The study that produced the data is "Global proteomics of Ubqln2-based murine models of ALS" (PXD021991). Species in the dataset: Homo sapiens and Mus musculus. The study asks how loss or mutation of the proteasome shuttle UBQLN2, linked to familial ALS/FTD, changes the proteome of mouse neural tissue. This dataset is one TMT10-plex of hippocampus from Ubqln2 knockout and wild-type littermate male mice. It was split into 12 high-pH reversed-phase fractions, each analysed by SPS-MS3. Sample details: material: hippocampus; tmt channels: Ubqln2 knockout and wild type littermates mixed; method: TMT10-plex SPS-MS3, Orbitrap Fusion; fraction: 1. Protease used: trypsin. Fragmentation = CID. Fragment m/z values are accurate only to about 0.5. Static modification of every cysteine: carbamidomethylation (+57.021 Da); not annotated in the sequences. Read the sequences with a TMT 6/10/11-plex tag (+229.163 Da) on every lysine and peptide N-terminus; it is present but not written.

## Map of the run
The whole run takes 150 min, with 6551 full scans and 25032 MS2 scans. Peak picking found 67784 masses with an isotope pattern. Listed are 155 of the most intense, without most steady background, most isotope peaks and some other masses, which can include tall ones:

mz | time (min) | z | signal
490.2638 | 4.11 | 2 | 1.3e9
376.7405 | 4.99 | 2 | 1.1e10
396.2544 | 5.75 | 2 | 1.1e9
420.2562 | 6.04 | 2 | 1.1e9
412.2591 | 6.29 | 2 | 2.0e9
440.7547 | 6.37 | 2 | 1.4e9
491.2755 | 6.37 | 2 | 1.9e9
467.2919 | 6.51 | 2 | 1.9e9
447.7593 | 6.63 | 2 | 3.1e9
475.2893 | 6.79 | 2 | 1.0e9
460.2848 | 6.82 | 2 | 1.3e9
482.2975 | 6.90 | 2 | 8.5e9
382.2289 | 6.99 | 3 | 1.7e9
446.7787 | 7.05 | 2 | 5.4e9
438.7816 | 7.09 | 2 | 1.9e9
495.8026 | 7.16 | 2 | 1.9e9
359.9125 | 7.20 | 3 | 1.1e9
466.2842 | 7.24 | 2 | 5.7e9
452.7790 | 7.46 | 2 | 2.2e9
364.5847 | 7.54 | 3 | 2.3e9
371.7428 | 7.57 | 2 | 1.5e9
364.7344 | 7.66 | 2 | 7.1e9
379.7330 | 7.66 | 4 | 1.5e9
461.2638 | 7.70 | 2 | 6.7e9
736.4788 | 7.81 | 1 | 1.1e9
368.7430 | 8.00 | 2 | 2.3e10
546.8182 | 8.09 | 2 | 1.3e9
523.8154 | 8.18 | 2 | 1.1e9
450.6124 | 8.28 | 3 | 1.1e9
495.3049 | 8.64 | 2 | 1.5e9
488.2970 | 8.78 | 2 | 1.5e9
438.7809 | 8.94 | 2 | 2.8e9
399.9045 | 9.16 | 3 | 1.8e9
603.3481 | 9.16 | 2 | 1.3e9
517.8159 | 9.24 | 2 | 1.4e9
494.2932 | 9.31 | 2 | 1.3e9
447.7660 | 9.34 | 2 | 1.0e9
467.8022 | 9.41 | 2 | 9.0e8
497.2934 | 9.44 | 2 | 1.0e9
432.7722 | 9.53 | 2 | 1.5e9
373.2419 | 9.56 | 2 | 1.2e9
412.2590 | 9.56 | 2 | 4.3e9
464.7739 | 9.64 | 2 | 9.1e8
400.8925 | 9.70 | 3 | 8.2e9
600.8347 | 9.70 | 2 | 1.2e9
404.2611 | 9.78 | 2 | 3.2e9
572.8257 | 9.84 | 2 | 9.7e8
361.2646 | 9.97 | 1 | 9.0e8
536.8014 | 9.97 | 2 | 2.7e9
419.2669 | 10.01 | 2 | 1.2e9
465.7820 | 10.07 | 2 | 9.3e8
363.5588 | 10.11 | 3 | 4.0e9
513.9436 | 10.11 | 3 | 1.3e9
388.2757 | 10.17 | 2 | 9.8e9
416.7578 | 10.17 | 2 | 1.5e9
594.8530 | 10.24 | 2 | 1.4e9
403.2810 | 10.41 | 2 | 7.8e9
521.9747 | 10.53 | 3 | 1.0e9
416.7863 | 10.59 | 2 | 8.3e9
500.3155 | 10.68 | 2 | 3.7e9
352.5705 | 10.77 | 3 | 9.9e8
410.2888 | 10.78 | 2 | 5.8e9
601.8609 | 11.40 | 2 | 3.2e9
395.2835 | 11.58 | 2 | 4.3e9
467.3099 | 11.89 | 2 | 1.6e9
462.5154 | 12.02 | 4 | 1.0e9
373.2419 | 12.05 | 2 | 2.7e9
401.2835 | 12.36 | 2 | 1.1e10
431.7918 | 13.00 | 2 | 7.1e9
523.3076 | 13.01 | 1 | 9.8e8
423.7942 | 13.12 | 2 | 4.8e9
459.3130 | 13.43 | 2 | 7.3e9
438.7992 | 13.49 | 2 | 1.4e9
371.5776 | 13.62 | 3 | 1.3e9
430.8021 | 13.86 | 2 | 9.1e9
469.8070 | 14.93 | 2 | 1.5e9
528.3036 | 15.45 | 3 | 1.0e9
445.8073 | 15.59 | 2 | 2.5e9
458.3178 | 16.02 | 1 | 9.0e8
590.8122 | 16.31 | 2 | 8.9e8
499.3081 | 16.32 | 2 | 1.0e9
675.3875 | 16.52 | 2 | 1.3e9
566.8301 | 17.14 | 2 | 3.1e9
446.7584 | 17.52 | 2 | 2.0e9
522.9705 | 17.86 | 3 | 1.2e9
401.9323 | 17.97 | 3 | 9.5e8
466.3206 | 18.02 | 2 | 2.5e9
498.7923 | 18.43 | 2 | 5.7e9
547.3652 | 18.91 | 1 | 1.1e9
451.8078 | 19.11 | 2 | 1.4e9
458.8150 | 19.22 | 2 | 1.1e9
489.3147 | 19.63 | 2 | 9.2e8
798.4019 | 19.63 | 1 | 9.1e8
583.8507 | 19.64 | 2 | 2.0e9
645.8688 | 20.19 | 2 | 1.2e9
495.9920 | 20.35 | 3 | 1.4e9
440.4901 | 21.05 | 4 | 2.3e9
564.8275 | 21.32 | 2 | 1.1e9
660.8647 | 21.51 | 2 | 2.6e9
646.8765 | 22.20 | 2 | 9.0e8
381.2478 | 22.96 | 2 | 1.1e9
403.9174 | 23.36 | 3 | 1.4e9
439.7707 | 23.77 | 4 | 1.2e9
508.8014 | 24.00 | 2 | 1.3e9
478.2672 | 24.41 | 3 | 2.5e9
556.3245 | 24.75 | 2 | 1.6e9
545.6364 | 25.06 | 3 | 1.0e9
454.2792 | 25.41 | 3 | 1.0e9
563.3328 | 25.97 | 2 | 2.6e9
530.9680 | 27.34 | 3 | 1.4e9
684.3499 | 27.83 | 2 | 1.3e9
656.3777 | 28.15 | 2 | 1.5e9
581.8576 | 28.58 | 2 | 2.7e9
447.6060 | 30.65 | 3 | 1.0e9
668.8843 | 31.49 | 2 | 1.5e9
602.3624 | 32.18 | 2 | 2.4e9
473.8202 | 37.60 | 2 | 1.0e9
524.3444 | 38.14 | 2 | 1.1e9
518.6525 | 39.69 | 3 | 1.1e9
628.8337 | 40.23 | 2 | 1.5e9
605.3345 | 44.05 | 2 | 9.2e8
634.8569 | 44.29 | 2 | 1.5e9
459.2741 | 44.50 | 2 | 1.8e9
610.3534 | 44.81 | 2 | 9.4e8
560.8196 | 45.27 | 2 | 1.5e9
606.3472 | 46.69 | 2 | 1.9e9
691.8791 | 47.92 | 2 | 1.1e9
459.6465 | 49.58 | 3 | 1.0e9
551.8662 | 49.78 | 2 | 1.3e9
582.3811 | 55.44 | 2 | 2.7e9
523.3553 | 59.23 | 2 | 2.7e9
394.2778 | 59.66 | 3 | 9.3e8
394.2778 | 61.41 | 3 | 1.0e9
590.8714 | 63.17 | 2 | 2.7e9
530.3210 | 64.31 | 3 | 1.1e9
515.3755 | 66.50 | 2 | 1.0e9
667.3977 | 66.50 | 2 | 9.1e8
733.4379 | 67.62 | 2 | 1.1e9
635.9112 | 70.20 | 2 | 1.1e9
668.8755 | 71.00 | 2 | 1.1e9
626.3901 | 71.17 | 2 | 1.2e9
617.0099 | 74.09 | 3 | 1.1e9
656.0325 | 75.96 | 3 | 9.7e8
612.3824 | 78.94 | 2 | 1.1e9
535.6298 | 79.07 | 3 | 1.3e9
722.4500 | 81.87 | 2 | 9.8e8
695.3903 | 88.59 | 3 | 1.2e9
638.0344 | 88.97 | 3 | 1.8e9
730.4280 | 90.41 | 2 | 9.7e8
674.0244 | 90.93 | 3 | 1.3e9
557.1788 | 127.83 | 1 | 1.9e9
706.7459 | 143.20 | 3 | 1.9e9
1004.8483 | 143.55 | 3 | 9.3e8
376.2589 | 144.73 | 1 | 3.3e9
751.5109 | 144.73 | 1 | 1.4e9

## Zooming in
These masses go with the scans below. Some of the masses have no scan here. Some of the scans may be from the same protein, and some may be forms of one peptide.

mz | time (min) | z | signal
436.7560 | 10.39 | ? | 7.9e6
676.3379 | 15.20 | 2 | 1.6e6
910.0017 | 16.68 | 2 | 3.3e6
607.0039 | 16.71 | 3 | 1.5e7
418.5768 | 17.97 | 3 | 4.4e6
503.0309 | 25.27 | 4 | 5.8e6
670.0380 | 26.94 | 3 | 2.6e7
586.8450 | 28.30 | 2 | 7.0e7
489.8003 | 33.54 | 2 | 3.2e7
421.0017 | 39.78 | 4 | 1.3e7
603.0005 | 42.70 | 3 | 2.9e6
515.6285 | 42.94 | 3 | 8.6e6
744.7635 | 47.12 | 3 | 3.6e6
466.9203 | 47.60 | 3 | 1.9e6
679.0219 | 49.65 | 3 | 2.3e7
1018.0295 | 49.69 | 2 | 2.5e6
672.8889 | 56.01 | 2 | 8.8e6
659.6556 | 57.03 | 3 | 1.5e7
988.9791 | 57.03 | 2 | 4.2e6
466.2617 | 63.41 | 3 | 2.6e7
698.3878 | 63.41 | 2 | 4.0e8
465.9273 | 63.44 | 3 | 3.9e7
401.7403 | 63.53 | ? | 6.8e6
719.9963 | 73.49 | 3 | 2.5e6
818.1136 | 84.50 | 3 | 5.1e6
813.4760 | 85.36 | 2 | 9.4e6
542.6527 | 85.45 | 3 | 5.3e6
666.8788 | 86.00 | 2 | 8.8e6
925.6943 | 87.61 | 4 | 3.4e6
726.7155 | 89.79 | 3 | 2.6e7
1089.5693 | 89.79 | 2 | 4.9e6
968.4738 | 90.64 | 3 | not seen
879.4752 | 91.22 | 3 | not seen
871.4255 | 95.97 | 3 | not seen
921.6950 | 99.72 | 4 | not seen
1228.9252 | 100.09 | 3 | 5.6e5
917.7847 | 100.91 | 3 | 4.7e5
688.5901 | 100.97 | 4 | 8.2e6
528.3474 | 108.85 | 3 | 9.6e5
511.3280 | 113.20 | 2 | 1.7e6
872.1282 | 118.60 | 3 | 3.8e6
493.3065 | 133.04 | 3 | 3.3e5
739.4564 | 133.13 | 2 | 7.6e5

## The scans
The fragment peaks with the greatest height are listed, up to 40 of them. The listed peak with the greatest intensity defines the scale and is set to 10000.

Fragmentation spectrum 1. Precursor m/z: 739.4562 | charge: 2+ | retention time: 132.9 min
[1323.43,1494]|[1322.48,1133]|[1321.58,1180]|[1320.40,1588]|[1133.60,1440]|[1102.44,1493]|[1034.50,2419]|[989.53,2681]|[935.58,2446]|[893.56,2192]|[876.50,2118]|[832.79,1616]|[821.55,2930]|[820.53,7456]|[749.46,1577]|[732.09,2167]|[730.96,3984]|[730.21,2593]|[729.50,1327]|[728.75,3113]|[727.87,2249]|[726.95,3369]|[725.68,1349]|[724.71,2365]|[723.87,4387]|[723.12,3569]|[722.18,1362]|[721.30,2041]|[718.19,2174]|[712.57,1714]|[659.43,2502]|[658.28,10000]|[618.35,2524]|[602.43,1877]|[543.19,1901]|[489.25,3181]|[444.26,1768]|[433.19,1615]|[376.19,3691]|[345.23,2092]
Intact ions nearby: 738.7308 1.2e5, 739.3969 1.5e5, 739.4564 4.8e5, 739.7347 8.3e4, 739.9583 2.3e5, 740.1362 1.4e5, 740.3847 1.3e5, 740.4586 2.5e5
Ranking:
  DVVDAFLLK	99%
Peak labels: b4 = 658.28; y5 = 820.53; y1 = 376.19; y2 = 489.25; y5 isotope = 821.55; b7 = 989.53; precursor-H2O++ = 730.21; b4 isotope = 659.43; y6 = 935.58; y7 = 1034.50; b6 = 876.50; b1 = 345.23; b3 = 543.19; y3 = 602.43; b2 = 444.26; y4 = 749.46; b8 = 1102.44; y8 = 1133.60

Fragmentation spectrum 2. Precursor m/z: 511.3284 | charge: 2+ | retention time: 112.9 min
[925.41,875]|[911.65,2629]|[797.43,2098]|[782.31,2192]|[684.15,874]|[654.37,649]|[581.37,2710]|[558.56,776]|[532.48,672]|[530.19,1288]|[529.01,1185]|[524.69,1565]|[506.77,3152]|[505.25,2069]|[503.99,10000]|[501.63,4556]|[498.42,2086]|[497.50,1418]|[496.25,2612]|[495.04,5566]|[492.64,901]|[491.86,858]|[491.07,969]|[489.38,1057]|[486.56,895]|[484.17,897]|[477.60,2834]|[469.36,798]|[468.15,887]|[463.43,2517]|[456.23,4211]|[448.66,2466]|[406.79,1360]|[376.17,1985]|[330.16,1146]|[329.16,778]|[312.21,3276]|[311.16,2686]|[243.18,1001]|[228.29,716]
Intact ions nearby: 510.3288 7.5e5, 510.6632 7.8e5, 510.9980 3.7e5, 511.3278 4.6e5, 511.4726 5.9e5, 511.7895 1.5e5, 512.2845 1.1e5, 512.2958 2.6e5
Ranking: not identified

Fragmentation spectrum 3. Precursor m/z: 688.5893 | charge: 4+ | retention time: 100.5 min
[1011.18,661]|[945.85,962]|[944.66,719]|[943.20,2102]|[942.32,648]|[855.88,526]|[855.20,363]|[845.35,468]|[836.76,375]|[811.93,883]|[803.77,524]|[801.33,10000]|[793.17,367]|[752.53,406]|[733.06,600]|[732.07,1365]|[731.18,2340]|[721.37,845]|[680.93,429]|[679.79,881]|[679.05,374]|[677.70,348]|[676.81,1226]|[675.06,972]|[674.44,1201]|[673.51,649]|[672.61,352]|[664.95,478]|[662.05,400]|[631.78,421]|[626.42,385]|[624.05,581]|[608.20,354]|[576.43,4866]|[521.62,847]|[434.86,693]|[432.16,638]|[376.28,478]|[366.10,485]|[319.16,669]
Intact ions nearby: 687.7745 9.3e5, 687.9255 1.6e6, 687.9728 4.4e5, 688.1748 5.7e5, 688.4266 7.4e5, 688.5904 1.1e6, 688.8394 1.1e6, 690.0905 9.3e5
Ranking:
  DPDCLLVATDRDPWHPLSDGSR	90%
Peak labels: b12++ = 801.33; y10++ = 576.43; y7 = 731.18; b6 = 943.20; y7 isotope = 732.07; b15+++ = 674.44; b19+++ = 811.93; b7++ = 521.62; y3 = 319.16; b15++ = 1011.18; b14++ = 942.32; y7++ = 366.10

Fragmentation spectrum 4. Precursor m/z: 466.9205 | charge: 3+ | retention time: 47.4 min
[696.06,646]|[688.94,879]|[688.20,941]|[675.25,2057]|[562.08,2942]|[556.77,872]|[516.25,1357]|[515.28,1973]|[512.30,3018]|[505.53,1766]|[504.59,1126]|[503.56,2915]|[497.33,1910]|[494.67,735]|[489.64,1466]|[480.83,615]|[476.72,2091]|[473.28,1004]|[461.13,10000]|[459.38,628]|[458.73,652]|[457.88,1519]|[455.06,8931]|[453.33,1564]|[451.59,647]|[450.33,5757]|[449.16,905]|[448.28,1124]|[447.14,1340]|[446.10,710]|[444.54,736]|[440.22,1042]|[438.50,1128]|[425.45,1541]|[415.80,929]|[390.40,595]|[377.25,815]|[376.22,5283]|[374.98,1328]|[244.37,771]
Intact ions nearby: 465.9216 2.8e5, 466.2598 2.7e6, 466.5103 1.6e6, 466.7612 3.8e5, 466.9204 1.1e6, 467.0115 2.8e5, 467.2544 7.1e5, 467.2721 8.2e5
Ranking:
  YCLDNGAK	35%
  CDIYQNK	30%
  something else	35%
Another sequence also explains some of the peaks.
Peak labels (top candidate): precursor-H2O+++ = 461.13; y1 = 376.22; b7++ = 512.30; b6++ = 476.72; y2 = 447.14; y1 isotope = 377.25; y7-H2O++ = 494.67

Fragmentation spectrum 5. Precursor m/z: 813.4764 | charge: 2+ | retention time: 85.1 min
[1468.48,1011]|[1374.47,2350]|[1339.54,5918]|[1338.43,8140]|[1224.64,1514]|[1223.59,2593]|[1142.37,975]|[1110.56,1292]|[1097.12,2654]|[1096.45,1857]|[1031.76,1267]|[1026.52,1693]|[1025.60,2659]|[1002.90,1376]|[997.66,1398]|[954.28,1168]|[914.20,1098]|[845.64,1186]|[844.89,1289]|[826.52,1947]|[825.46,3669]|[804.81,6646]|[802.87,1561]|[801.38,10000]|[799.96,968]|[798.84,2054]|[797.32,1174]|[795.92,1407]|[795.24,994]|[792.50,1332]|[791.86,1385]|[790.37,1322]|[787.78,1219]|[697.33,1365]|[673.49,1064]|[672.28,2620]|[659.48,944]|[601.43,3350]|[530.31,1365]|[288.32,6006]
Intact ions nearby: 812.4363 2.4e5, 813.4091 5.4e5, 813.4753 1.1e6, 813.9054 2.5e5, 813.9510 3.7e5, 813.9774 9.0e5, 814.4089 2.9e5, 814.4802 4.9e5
Ranking:
  TAQAAEPVILDLR	99%
Peak labels: b6 = 801.38; b11 = 1338.43; precursor-H2O++ = 804.81; y2 = 288.32; b11 isotope = 1339.54; y7 = 825.46; b4 = 601.43; y9 = 1025.60; b5 = 672.28; b10 = 1223.59; y7 isotope = 826.52; y10 = 1096.45; y9 isotope = 1026.52; b8 = 997.66; b3 = 530.31; b9 = 1110.56; y8 = 954.28

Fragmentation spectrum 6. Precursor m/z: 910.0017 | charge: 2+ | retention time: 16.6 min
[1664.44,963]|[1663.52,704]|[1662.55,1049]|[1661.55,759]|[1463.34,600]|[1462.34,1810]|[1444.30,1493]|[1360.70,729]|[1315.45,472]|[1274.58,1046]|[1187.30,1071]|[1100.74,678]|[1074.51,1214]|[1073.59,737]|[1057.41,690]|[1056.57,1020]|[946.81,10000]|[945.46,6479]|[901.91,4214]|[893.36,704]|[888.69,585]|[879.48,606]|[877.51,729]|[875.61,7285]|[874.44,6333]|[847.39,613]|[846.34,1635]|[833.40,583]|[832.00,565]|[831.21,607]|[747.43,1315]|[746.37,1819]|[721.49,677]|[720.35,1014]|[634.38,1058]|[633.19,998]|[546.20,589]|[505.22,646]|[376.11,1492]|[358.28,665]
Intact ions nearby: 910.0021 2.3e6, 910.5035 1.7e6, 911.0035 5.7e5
Ranking:
  QTSSLQPQSQEK	99%
Peak labels: y6 = 945.46; b6 = 874.44; precursor-NH3++ = 901.91; b5 = 746.37; a6 = 846.34; y1 = 376.11; y7-NH3 = 1056.57; y4 = 720.35; b4 or y3 = 633.19; y7 = 1073.59; y10 = 1360.70; y7-NH3 isotope = 1057.41; y2 = 505.22; b3 = 546.20

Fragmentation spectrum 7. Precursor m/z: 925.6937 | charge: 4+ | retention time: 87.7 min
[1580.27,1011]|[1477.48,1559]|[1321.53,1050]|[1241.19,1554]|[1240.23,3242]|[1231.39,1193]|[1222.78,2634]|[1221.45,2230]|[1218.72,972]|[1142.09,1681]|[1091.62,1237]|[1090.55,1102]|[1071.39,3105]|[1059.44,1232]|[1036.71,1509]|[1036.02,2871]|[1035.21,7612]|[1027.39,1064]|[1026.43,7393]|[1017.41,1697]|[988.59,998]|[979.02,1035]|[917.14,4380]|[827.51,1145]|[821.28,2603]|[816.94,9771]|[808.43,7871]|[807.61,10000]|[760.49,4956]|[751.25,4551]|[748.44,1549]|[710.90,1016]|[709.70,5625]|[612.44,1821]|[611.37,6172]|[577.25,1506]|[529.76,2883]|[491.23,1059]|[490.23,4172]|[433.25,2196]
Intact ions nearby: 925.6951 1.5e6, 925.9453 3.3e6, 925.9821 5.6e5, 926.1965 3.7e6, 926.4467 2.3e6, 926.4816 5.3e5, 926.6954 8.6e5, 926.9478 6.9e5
Ranking:
  HFTEQWYPVTLPTGSGGSGGM(ox)GSGGGGGSGGGSGGK	90%
Peak labels: y25++ = 1035.21; b7++ = 611.37; b9++ = 709.70; y3 = 490.23; y29++ = 1240.23; b6++ = 529.76; b7 = 1221.45; y2 = 433.25; y27++ = 1142.09; y7 = 748.44; y4 = 577.25; y26++ = 1091.62; y3 isotope = 491.23; y30++ = 1321.53; y11-H2O = 988.59; b21++ = 1218.72

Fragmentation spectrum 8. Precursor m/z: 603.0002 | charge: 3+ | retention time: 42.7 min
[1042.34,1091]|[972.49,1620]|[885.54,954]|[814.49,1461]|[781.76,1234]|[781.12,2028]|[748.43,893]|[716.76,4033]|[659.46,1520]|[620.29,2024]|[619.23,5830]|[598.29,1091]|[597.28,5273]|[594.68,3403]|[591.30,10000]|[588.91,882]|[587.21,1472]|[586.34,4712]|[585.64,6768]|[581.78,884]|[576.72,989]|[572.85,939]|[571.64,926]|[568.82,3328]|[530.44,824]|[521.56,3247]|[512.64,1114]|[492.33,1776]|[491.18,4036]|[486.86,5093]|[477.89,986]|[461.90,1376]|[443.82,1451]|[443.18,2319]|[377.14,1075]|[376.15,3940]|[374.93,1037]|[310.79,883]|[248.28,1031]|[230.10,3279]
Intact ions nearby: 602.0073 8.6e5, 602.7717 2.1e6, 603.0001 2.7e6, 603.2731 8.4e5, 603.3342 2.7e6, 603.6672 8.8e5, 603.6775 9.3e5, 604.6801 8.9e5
Ranking:
  TLELQASSEQDK	99%
Peak labels: b9-H2O++ = 585.64; y3 = 619.23; precursor-H2O+++ = 597.28; b7++ = 486.86; y2 = 491.18; b11++ = 716.76; y1 = 376.15; b9++ = 594.68; b6++ = 443.18; y3 isotope = 620.29; y2 isotope = 492.33; b7 = 972.49; b5 = 814.49; y6++ = 461.90; y1 isotope = 377.14; b7-H2O++ = 477.89; b6 = 885.54; y4 = 748.43; b8++ = 530.44

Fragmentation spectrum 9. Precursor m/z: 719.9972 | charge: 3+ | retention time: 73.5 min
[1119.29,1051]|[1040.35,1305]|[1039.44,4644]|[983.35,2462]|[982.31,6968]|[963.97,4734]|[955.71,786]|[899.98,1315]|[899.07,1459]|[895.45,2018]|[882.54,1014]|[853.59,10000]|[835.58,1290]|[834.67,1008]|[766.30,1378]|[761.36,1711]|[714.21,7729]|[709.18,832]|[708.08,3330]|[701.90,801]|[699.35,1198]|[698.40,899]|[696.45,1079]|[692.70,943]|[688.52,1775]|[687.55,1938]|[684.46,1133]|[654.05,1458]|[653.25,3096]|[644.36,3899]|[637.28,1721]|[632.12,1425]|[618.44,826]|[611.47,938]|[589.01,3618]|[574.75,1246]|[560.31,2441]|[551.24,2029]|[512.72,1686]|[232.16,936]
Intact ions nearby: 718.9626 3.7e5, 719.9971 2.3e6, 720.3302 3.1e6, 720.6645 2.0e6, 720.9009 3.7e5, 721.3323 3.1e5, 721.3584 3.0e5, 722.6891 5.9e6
Ranking:
  FSPYEWHSEEFEEGR	99%
Peak labels: b5 = 853.59; precursor-H2O+++ = 714.21; y8 = 982.31; b13++ = 963.97; b6 = 1039.44; y10-H2O++ = 644.36; b7++ = 589.01; y10++ = 653.25; y8 isotope = 983.35; y9++ = 560.31; y9-H2O++ = 551.24; y7 = 895.45; y5 = 637.28; b10++ = 761.36; b8++ = 632.12; y6 = 766.30; b6 isotope = 1040.35; y9 = 1119.29; y14-H2O++ = 882.54; b11++ = 834.67; y2 = 232.16; b13-NH3++ = 955.71

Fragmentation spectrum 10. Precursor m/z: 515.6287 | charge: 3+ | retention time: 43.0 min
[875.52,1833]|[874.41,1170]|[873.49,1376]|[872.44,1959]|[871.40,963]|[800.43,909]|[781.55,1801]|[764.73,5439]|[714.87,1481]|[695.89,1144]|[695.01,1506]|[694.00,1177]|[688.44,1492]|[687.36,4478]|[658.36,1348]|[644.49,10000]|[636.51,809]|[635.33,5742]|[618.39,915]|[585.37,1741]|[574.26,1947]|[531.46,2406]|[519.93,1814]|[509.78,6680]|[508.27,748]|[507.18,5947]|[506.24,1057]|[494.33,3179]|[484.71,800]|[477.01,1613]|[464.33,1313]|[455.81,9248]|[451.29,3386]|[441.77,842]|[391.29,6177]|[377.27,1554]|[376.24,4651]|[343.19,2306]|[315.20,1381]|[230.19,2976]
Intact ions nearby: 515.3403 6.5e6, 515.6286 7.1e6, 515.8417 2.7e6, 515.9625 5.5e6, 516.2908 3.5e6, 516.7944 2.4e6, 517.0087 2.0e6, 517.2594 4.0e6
Ranking:
  MAVLHEQMK	99%
Peak labels: b4 = 644.49; b6++ = 455.81; precursor-H2O+++ = 509.78; b5++ = 391.29; y2 = 507.18; y3 = 635.33; y4 = 764.73; y1 = 376.24; y5++ = 451.29; b3 = 531.46; b7++ = 519.93; b5 = 781.55; b8++ = 585.37; y1 isotope = 377.27; y3-NH3 = 618.39; y3 isotope = 636.51; y2 isotope = 508.27

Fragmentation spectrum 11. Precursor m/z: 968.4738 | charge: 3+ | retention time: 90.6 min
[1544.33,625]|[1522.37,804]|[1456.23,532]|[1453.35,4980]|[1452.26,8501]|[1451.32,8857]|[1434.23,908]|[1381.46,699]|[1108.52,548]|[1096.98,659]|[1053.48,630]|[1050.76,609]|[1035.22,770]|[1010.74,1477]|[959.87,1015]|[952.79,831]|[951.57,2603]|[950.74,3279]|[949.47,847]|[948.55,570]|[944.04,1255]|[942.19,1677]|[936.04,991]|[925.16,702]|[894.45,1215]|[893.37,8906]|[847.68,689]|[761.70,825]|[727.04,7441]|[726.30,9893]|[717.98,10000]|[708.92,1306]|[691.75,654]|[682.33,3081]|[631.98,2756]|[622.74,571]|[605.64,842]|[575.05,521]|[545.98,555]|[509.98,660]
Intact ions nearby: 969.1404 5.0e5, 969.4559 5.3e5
Ranking:
  MASGQTSSETATAPPWEGGPVLSAADR	60%
  something else	40%
Peak labels: y14++ = 726.30; y14 = 1451.32; b13++ = 727.04; y6 = 631.98; y10 = 942.19; b13-H2O or y14-NH3 = 1434.23; y15++ = 761.70; y15 = 1522.37; y10-NH3 = 925.16; b12 = 1381.46; y17++ = 847.68

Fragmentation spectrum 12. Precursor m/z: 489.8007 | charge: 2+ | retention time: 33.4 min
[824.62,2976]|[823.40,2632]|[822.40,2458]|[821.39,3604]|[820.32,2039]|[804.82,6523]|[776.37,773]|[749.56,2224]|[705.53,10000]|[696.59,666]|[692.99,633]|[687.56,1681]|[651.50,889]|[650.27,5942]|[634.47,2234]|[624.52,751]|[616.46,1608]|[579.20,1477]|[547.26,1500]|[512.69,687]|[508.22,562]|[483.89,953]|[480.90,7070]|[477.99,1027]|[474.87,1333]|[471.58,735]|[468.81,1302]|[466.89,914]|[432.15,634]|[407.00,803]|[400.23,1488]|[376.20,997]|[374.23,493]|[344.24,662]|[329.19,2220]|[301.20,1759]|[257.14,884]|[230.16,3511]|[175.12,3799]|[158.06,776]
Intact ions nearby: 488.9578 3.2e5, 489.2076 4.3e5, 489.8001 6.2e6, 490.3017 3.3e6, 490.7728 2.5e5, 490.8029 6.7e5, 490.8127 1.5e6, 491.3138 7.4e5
Ranking:
  VAFSAVR	95%
Peak labels: b5 = 705.53; precursor-H2O++ = 480.90; y6 = 650.27; y1 = 175.12; b4 = 634.47; b1 = 329.19; a1 = 301.20; b4-H2O = 616.46; b3 = 547.26; b2 = 400.23; y5 = 579.20; y2-NH3 = 257.14; y1-NH3 = 158.06; a6 = 776.37; y4 = 432.15

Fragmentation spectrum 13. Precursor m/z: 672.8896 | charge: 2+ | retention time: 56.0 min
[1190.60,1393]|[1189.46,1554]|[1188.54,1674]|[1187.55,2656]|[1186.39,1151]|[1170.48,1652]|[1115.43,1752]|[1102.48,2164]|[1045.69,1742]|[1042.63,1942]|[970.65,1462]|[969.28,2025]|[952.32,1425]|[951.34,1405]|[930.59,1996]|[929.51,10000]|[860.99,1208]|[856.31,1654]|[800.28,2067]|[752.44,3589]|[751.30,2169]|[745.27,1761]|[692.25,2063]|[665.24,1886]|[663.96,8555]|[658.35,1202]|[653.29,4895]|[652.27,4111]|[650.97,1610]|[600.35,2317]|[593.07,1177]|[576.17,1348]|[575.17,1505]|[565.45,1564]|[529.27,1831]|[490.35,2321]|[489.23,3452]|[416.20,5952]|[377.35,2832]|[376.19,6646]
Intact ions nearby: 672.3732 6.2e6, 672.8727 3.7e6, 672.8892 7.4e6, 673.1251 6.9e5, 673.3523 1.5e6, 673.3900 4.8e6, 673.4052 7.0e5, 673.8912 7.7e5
Ranking:
  GELASLELQR	99%
Peak labels: y8 = 929.51; precursor-H2O++ = 663.96; y3 or b2 = 416.20; b4 = 600.35; y8 isotope = 930.59; b8 = 1042.63; b3 = 529.27; y6 = 745.27; b9 = 1170.48; y5 = 658.35

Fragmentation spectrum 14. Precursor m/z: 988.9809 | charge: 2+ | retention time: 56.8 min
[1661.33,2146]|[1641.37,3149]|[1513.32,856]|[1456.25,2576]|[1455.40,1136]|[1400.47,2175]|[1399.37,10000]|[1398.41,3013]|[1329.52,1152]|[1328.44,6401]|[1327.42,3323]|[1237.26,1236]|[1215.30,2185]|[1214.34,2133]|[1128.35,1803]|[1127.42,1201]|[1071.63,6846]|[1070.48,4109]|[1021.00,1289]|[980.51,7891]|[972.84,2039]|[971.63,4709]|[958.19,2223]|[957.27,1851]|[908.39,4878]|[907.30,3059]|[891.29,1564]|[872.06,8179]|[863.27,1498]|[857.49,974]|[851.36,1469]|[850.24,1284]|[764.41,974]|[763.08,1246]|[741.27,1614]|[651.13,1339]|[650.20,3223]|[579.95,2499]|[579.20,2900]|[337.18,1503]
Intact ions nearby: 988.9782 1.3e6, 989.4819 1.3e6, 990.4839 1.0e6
Ranking:
  SPQAQDTLGSLAGGQTGC	99%
Peak labels: b8 = 1070.48; b11 = 1327.42; y7 = 650.20; y10 = 907.30; b12 = 1398.41; y6 = 579.20; b10 = 1214.34; b7 = 957.27; b5 = 741.27; y3 = 337.18; y7 isotope = 651.13; y9 = 850.24; y8 = 763.08; b9 = 1127.42

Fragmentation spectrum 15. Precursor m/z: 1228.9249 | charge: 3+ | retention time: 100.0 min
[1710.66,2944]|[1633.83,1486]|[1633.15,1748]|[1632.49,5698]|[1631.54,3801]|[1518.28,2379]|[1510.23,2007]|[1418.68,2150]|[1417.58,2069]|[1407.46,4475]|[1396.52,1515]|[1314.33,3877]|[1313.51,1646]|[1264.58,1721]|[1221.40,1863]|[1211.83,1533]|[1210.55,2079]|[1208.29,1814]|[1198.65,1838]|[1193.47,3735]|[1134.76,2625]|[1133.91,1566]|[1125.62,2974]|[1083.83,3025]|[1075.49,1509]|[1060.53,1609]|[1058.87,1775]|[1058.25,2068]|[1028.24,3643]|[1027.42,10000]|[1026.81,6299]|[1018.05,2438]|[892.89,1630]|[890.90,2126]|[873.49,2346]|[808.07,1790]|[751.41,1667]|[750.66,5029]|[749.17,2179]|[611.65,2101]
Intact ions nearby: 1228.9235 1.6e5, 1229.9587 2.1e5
Ranking:
  HFTEQWYPVTLPTGSGGSGGMGSGGGGGSGGGSGGK selected as M+1	60%
  something else	40%
Peak labels: y25++ = 1027.42; b11 = 1631.54; y26++ = 1083.83; y21 or b12-H2O = 1710.66; b9 isotope = 1418.68; b7++ = 611.65; b21++ = 1210.55; b9 = 1417.58; b6 = 1058.25; b7 = 1221.40; y15 = 1264.58; y30++ = 1313.51; y27++ = 1133.91; b27++ = 1396.52

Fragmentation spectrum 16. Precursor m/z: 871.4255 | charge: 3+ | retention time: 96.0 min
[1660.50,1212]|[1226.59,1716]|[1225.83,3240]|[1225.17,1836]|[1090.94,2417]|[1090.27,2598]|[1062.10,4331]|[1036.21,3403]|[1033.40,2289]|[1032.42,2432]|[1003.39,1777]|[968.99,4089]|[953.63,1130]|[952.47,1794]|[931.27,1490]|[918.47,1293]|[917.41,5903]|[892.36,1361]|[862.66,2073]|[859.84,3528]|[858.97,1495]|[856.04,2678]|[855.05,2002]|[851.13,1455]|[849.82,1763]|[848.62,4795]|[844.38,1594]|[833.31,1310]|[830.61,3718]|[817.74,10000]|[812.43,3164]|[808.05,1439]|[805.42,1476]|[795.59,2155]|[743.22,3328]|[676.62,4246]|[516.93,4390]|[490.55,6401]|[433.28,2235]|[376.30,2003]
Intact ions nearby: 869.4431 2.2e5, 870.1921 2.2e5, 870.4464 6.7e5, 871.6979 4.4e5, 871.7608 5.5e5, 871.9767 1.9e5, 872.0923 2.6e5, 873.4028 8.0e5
Ranking:
  SPESLSSPAM(ox)EDLAM(ox)EWGGK	90%
Peak labels: y3 = 490.55; b7 = 917.41; y13++ = 848.62; b17++ = 1062.10; y4 = 676.62; b16++ = 968.99; b6 = 830.61; b5 = 743.22; b6-H2O = 812.43; b18++ or y18-H2O++ = 1090.94; y2 = 433.28; b13++ = 795.59; y1 = 376.30; y6 = 952.47; y5 = 805.42; y14++ = 892.36; b7 isotope = 918.47; y6 isotope = 953.63

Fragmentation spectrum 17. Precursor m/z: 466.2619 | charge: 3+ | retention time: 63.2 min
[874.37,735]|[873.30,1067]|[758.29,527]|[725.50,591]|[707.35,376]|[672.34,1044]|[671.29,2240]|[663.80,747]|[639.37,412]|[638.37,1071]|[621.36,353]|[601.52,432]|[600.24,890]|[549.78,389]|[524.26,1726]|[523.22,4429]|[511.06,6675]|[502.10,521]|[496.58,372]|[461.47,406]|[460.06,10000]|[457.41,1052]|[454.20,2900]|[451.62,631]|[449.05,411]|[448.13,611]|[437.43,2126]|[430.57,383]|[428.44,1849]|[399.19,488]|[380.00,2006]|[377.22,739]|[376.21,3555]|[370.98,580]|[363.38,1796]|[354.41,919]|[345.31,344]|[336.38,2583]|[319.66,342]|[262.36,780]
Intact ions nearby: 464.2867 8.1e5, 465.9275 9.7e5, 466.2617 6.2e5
Ranking:
  SPWASDFK selected as M+1	99%
Peak labels: precursor-H2O+++ = 460.06; b7++ = 511.06; y2 = 523.22; y1 = 376.21; b4++ = 336.38; b4 = 671.29; b6++ = 437.43; b5++ = 380.00; b6-H2O++ = 428.44; y4++ = 363.38; y2 isotope = 524.26; y3 = 638.37; b6 = 873.30; b4 isotope = 672.34; y4-H2O++ = 354.41; b3 = 600.24; y2++ = 262.36; y1 isotope = 377.22; b6 isotope = 874.37; y4 = 725.50; b5 = 758.29; y3 isotope = 639.37; y4-H2O = 707.35; y3-NH3 = 621.36; y3++ = 319.66

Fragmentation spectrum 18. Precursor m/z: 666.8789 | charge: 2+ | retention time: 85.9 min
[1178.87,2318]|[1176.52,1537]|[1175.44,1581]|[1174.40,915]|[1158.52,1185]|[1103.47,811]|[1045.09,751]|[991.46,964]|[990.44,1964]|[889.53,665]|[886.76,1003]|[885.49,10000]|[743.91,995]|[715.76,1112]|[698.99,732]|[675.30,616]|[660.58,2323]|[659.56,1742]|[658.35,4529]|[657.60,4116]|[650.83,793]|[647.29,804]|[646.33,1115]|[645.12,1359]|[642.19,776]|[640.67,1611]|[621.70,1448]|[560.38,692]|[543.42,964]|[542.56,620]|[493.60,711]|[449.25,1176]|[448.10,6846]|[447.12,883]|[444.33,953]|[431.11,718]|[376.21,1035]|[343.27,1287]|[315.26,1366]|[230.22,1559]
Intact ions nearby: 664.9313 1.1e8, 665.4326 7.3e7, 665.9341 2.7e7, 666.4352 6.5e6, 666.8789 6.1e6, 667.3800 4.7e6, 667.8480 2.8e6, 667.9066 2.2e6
Ranking:
  LTVNLDCIR	50%
  LTVNLDCLR	50%
I/L variants: identical fragment masses.
Peak labels (top candidate): b6 = 885.49; y3 = 448.10; y8 = 990.44; a1 = 315.26; b1 = 343.27; b8 = 1158.52; y3 isotope = 449.25; b3 = 543.42; y8 isotope = 991.46; b2 = 444.33; y3-NH3 = 431.11; y7 = 889.53

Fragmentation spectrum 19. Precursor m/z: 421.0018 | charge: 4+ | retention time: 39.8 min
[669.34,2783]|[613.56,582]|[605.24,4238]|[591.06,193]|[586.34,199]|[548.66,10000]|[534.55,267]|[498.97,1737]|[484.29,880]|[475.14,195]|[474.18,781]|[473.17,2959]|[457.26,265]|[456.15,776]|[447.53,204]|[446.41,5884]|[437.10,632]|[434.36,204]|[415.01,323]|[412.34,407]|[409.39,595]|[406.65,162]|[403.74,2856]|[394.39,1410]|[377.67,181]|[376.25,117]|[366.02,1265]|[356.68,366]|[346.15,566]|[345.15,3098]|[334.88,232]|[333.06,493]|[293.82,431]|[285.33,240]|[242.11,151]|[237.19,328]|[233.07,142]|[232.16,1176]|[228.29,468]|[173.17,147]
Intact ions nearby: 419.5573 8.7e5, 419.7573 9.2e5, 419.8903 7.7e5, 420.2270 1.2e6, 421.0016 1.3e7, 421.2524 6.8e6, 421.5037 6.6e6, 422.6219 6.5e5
Ranking:
  HLHHLEVLQLGR	99%
Peak labels: b7++ = 548.66; b9+++ = 446.41; b8++ = 605.24; y3 = 345.15; y4 = 473.17; b8+++ = 403.74; b9++ = 669.34; b6++ = 498.97; b7+++ = 366.02; y2 = 232.16; b10+++ = 484.29; y4 isotope = 474.18; y5++ = 293.82; y4++ = 237.19; b5++ = 434.36

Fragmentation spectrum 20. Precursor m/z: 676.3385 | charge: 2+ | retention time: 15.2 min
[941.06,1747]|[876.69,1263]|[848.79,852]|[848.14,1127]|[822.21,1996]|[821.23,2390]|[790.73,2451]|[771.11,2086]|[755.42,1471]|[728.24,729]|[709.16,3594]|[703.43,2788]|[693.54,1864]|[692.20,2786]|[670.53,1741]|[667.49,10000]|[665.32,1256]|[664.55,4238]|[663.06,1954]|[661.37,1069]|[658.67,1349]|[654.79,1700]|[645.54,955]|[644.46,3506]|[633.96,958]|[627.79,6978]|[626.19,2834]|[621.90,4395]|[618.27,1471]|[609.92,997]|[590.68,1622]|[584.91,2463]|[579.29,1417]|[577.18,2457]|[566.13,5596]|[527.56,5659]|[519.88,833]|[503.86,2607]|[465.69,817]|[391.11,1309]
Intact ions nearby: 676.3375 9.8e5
Ranking: unidentified

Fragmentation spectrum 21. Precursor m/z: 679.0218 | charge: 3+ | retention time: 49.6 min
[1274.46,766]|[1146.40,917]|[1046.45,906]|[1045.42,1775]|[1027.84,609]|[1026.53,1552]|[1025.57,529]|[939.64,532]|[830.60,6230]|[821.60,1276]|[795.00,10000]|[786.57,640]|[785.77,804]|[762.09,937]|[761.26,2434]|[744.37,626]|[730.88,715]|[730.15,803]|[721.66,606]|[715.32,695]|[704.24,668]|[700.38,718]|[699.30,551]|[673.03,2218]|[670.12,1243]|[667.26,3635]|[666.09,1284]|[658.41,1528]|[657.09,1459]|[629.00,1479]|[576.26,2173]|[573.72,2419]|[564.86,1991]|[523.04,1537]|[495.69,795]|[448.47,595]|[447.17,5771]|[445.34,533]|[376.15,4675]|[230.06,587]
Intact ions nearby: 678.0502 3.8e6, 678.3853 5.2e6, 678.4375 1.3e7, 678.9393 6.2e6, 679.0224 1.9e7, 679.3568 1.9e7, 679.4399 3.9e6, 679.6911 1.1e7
Ranking:
  GELWDSGATQGQEAK	99%
Peak labels: b13++ = 795.00; b14++ = 830.60; y2 = 447.17; y1 = 376.15; y5 = 761.26; b9++ = 573.72; precursor-H2O+++ = 673.03; y3 = 576.26; b9-H2O++ = 564.86; b8 = 1045.42; b8++ = 523.04; b11++ = 666.09; y5 isotope = 762.09; b9 = 1146.40; b8 isotope = 1046.45; b13-H2O++ = 785.77; b12++ = 730.15; y7++ = 495.69; b10 = 1274.46; b4 = 715.32; y4 = 704.24; y5-NH3 = 744.37; y6++ = 445.34

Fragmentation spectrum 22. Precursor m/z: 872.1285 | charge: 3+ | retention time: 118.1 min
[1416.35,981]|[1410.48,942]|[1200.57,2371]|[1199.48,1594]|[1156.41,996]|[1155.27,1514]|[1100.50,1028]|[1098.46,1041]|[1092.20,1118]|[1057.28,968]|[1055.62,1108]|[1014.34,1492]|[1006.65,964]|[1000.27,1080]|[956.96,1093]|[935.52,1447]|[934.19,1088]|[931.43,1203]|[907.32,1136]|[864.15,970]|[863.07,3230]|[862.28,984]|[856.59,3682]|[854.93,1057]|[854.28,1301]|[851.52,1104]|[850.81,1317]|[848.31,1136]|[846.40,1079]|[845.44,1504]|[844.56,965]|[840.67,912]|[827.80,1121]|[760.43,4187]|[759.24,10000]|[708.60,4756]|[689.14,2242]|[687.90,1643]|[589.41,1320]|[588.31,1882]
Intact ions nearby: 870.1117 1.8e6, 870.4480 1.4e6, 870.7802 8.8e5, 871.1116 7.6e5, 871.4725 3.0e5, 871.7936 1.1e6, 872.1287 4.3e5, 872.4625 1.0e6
Ranking: none found

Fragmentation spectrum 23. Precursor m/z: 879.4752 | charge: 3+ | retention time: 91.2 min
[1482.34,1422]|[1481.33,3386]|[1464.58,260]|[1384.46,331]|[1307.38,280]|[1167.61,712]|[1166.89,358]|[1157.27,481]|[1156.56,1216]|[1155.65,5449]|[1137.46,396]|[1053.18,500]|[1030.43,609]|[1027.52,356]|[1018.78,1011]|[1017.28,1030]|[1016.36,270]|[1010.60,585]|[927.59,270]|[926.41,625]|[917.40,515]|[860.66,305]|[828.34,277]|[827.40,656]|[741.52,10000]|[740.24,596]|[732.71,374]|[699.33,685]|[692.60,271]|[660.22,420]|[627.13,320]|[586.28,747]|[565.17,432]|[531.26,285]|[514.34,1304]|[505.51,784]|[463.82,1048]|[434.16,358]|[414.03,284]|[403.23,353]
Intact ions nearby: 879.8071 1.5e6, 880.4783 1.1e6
Ranking:
  PSTAIQVTQPPASVLEQEQVER	99%
Peak labels: y13++ = 741.52; y21++ or b9 = 1155.65; b8++ = 514.34; b7++ = 463.82; y18-H2O++ or y18-NH3++ = 1017.28; b4 = 586.28; b5 = 699.33; b6 = 827.40; b7 = 926.41; y8 = 1030.43; y7 = 917.40; y9++ = 565.17; y5 = 660.22; b8 = 1027.52; y3 = 403.23; b15++ = 860.66; y4 = 531.26; b6 isotope = 828.34; b7 isotope = 927.59

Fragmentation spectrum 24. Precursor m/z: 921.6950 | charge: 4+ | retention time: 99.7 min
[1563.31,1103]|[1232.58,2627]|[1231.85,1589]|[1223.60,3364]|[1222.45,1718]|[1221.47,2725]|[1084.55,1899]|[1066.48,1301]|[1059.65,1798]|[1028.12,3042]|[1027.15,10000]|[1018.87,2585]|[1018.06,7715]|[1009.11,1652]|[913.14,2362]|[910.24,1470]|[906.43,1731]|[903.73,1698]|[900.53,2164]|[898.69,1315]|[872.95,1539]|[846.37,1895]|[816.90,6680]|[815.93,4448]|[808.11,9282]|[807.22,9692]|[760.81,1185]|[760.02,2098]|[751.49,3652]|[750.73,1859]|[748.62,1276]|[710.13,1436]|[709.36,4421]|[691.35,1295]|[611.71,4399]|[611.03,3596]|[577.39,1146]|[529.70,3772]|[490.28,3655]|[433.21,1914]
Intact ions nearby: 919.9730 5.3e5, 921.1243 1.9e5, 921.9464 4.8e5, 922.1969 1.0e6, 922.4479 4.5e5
Relative to scan 7, the neutral mass is about 15.99 Da lighter. Recurring here: scan 7's b6++, b7, b7++, b9++, y2, y3 and y4. Moved by the same mass, divided by the ion's charge: scan 7's y25++ to 1027.15, y29++ to 1232.58.
Ranking:
  HFTEQWYPVTLPTGSGGSGGMGSGGGGGSGGGSGGK	90%
Peak labels: y25++ = 1027.15; b11++ = 816.90; b9++ = 709.36; b7++ = 611.71; b6++ = 529.70; y3 = 490.28; b7 = 1221.47; y29++ = 1232.58; b10++ = 760.02; y2 = 433.21; b7 isotope = 1222.45; y6 = 691.35; y4 = 577.39

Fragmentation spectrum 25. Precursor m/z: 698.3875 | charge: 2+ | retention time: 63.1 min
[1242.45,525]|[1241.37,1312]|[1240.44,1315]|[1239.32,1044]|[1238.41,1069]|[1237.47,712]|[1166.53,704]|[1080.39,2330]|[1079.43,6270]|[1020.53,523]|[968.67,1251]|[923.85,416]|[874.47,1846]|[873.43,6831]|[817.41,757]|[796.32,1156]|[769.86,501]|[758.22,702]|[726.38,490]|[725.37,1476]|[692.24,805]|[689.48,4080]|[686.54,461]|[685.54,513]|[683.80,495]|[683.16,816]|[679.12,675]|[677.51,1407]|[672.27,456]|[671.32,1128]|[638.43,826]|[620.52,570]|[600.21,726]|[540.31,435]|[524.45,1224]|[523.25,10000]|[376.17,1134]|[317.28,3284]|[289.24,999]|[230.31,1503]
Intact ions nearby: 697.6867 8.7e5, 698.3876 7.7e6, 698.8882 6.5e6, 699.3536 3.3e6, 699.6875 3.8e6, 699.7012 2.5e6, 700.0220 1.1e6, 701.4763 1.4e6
Ranking:
  SPWASDFK	99%
Peak labels: y2 = 523.25; b6 = 873.43; y7 = 1079.43; precursor-H2O++ = 689.48; b1 = 317.28; y7 isotope = 1080.39; b6 isotope = 874.47; y4 = 725.37; y5 = 796.32; y1 = 376.17; b4 = 671.32; a1 = 289.24; y3 = 638.43; b3 = 600.21; b5 = 758.22; b7 = 1020.53; y4 isotope = 726.38; b4 isotope = 672.27; y7++ = 540.31

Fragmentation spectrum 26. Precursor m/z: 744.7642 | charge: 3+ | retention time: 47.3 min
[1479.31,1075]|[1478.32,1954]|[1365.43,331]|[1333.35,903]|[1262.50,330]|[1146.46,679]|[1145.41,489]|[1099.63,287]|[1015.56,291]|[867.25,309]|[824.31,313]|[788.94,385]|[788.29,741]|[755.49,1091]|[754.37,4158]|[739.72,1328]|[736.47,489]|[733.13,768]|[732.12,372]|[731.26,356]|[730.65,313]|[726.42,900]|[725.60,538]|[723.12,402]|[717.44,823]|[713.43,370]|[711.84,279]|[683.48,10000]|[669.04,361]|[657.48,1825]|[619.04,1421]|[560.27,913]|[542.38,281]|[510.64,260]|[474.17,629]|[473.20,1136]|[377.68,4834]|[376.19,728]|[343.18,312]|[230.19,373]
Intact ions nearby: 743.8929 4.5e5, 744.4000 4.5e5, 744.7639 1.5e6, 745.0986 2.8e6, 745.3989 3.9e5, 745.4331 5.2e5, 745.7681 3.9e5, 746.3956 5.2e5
Ranking:
  ARPAQAPVSEELPPSPK	99%
Peak labels: b11++ = 683.48; y5++ or b5++ = 377.68; y5 = 754.37; y4 = 657.48; b10++ = 619.04; b12++ = 739.72; y2 = 473.20; y5 isotope = 755.49; y3 = 560.27; b13++ = 788.29; y1 = 376.19; b6 = 824.31; y3-H2O = 542.38; b8++ = 510.64

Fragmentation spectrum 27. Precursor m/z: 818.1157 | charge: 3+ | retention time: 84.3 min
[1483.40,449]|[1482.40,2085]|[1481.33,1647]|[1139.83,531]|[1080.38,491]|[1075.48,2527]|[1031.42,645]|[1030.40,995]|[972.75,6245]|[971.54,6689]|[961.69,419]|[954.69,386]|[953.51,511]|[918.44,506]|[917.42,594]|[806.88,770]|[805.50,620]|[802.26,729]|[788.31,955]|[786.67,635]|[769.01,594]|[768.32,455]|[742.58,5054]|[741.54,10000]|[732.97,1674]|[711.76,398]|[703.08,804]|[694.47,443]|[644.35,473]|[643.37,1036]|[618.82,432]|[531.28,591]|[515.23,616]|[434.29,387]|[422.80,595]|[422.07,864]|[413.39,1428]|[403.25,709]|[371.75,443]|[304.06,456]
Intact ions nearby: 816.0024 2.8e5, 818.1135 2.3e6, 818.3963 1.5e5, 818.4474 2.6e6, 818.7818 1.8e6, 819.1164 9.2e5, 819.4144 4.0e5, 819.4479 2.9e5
Against scan 23, this peptide measures about 184.08 Da lighter. The peaks in common include that scan's y3, y4, y7, y8 and y13++. Moved by the same mass, divided by the ion's charge: scan 23's b5 to 515.23 (b3 here), b6 to 643.37 (b4 here), b7++ to 371.75 (b5++ here).
Ranking:
  TAIQVTQPPASVLEQEQVER	99%
Peak labels: y13++ = 741.54; b7 = 971.54; b18++ = 1075.48; b4 = 643.37; y8 = 1030.40; y6 = 788.31; b12-H2O++ = 703.08; y3 = 403.25; y8 isotope = 1031.42; y14++ = 805.50; b3 = 515.23; y7 = 917.42; y4 = 531.28; b19++ = 1139.83; b7-H2O = 953.51; y2 = 304.06; b5++ = 371.75; b10++ = 618.82; b16++ = 961.69; b7-H2O isotope = 954.69

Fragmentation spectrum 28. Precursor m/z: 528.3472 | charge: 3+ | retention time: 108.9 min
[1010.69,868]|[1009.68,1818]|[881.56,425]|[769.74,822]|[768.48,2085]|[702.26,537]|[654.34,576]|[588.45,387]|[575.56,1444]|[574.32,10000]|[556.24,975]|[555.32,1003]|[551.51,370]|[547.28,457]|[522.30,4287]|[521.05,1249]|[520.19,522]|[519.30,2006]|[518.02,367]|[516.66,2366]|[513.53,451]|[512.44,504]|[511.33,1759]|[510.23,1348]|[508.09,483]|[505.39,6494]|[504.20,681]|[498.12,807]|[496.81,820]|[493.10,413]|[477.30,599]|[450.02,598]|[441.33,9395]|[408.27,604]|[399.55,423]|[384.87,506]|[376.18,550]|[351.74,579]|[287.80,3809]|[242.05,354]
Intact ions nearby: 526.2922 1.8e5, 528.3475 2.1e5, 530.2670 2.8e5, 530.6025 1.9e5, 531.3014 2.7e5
Ranking:
  LVIVNLQPTK	99%
Peak labels: y3 = 574.32; b6++ = 441.33; b7++ = 505.39; precursor-H2O+++ = 522.30; y3++ = 287.80; b5 = 768.48; b7 = 1009.68; b3 = 555.32; b7 isotope = 1010.69; b7-H2O++ or b7-NH3++ = 496.81; y5++ = 408.27; y2 = 477.30; y4++ = 351.74; b4 = 654.34; y4 = 702.26; b5++ = 384.87; b6 = 881.56

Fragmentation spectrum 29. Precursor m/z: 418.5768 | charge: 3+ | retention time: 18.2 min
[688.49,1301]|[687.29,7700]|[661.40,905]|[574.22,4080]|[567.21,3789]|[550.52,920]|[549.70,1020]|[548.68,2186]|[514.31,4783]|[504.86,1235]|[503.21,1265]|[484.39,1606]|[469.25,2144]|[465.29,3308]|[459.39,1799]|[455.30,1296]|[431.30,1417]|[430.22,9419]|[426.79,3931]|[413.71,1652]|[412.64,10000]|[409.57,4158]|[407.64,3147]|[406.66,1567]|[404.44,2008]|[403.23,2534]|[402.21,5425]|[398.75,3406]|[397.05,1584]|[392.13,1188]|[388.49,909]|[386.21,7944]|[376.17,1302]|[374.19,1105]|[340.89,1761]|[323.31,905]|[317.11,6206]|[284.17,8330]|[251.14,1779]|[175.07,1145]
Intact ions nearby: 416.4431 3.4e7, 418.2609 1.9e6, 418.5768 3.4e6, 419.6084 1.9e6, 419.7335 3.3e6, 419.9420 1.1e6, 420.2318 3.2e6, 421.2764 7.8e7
Ranking:
  GDTALHIAAR	99%
Peak labels: y4 = 430.22; y5++ = 284.17; b5 = 687.29; y3 = 317.11; b2 = 402.21; b4 = 574.22; y8++ = 426.79; y5 = 567.21; b7++ = 469.25; y6++ = 340.89; y9++ = 484.39; y4 isotope = 431.30; y7++ = 376.17; b5 isotope = 688.49; b3 = 503.21; b8++ = 504.86; y1 = 175.07; a2 = 374.19

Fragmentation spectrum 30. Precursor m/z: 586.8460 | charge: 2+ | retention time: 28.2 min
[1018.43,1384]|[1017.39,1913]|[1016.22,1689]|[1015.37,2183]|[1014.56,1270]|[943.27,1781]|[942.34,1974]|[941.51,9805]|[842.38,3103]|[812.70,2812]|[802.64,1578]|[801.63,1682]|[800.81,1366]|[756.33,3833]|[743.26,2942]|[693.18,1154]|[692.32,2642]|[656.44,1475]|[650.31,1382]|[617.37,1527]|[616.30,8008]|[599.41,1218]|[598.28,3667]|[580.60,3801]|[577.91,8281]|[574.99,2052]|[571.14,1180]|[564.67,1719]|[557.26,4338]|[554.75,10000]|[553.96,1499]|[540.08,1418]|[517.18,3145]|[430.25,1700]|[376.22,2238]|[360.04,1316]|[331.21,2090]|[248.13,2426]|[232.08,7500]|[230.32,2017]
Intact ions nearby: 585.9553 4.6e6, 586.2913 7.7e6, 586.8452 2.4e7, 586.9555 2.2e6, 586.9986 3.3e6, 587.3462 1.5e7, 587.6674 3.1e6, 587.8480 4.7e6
Ranking:
  TVSVPVEGR	99%
Peak labels: b7 = 941.51; precursor-H2O++ = 577.91; b4 = 616.30; y2 = 232.08; y5 = 557.26; b4-H2O = 598.28; b3 = 517.18; y8 = 842.38; y7 = 743.26; b1 = 331.21; b7 isotope = 942.34; b2 = 430.25; b4 isotope = 617.37; y6 = 656.44; b4-H2O isotope = 599.41

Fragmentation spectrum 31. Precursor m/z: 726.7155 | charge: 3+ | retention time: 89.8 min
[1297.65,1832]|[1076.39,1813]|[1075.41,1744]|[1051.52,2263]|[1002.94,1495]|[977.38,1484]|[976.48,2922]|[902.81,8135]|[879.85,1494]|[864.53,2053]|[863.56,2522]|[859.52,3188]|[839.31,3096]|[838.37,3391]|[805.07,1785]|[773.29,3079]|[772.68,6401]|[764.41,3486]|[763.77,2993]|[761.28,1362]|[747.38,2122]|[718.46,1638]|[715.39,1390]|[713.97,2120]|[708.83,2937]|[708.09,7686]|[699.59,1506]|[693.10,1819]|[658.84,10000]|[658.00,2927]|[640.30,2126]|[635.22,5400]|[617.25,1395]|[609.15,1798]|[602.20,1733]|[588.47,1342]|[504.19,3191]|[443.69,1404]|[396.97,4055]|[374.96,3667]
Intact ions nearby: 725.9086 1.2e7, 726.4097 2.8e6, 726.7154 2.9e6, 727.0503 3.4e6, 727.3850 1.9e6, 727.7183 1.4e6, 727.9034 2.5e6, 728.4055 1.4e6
Ranking:
  VQTSTLSQQLVEMEAER	99%
Peak labels: b10++ = 658.84; b14++ = 902.81; b11++ = 708.09; b12++ = 772.68; y5 = 635.22; y3 = 374.96; y6 = 764.41; b13++ = 838.37; y4 = 504.19; b6 = 859.52; y8 = 976.48; y7 = 863.56; y6-NH3 = 747.38; b10-H2O = 1297.65; b9++ = 602.20; a5 = 718.46; b16++ = 1002.94; y8 isotope = 977.38

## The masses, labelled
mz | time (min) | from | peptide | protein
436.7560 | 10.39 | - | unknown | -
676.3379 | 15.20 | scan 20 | unknown | -
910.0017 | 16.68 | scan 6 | QTSSLQPQSQEK | Washc2
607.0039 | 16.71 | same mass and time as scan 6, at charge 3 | QTSSLQPQSQEK | Washc2
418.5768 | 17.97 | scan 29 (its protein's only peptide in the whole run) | GDTALHIAAR | Ankrd27 (rests on one peptide)
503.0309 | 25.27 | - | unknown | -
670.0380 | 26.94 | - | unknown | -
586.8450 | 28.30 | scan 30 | TVSVPVEGR | Syngap1
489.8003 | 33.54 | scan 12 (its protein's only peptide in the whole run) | VAFSAVR | Cbln4 (rests on one peptide)
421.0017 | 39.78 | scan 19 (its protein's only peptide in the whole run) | HLHHLEVLQLGR | Lrrc4 (rests on one peptide)
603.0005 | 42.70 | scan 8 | TLELQASSEQDK | Fgd4
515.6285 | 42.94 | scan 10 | MAVLHEQMK | Nasp
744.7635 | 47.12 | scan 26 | ARPAQAPVSEELPPSPK | Washc2
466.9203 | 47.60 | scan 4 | YCLDNGAK (only a guess) | -
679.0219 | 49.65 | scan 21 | GELWDSGATQGQEAK | Washc2
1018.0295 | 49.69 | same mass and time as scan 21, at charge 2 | GELWDSGATQGQEAK | Washc2
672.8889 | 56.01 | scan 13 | GELASLELQR | Crocc
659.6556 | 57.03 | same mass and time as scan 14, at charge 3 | SPQAQDTLGSLAGGQTGC | Map1a
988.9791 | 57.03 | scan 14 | SPQAQDTLGSLAGGQTGC | Map1a
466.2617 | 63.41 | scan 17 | SPWASDFK selected as M+1 | Map1a
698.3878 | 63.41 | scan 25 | SPWASDFK | Map1a
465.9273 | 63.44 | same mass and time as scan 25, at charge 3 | SPWASDFK | Map1a
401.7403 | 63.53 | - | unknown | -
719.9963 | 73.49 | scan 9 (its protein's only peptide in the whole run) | FSPYEWHSEEFEEGR | Gria1 (rests on one peptide)
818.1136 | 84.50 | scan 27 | TAIQVTQPPASVLEQEQVER | Map1a
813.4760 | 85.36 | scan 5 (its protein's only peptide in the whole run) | TAQAAEPVILDLR | Dab1 (rests on one peptide)
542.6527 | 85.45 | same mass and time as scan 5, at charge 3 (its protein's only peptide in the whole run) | TAQAAEPVILDLR | Dab1 (rests on one peptide)
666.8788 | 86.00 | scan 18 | LTVNLDCIR (I or L uncertain) | Nrxn1 (or a close relative)
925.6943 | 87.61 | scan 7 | HFTEQWYPVTLPTGSGGSGGM(ox)GSGGGGGSGGGSGGK | Syngap1
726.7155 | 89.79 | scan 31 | VQTSTLSQQLVEMEAER | Crocc
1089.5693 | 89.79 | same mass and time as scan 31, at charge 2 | VQTSTLSQQLVEMEAER | Crocc
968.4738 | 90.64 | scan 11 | MASGQTSSETATAPPWEGGPVLSAADR (uncertain) | Washc2, if the peptide is right
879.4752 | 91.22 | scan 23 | PSTAIQVTQPPASVLEQEQVER | Map1a
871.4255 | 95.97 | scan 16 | SPESLSSPAM(ox)EDLAM(ox)EWGGK | Map1a
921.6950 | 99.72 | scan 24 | HFTEQWYPVTLPTGSGGSGGMGSGGGGGSGGGSGGK | Syngap1
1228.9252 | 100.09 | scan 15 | HFTEQWYPVTLPTGSGGSGGMGSGGGGGSGGGSGGK selected as M+1 (uncertain) | Syngap1, if the peptide is right
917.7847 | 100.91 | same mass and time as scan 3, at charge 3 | DPDCLLVATDRDPWHPLSDGSR | Pdxp
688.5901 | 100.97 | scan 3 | DPDCLLVATDRDPWHPLSDGSR | Pdxp
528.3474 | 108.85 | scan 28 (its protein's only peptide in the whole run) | LVIVNLQPTK | Sirt6 (rests on one peptide)
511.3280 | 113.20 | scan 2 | unknown | -
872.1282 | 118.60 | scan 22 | unknown | -
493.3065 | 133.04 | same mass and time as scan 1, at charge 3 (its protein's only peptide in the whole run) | DVVDAFLLK | Cyp2s1 (rests on one peptide)
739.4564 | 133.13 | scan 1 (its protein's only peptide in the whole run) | DVVDAFLLK | Cyp2s1 (rests on one peptide)

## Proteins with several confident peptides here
- Scans 6, 21 and 26: 3 peptides of WASH complex subunit 2 (Washc2, Q6PGL7). These scans cover residues 374-390, 585-596 and 637-651 of its 1334 residues. Scan 11 may belong here too.
- Scans 7, 24 and 30: 2 peptides of Ras/Rap GTPase-activating protein SynGAP (Syngap1, F6SEU4). These scans cover residues 85-93 and 357-392 of its 1340 residues. Scan 15 may belong here too.
- Scans 13 and 31: 2 peptides of Rootletin (Crocc, Q8CJ40). These scans cover residues 1523-1539 and 1789-1798 of its 2009 residues.
- Scans 14, 16, 17, 23, 25 and 27: 5 peptides of Microtubule-associated protein 1A (Map1a, Q9QYR6). These scans cover residues 569-590, 1062-1079, 1310-1329 and 1720-1727 of its 2776 residues.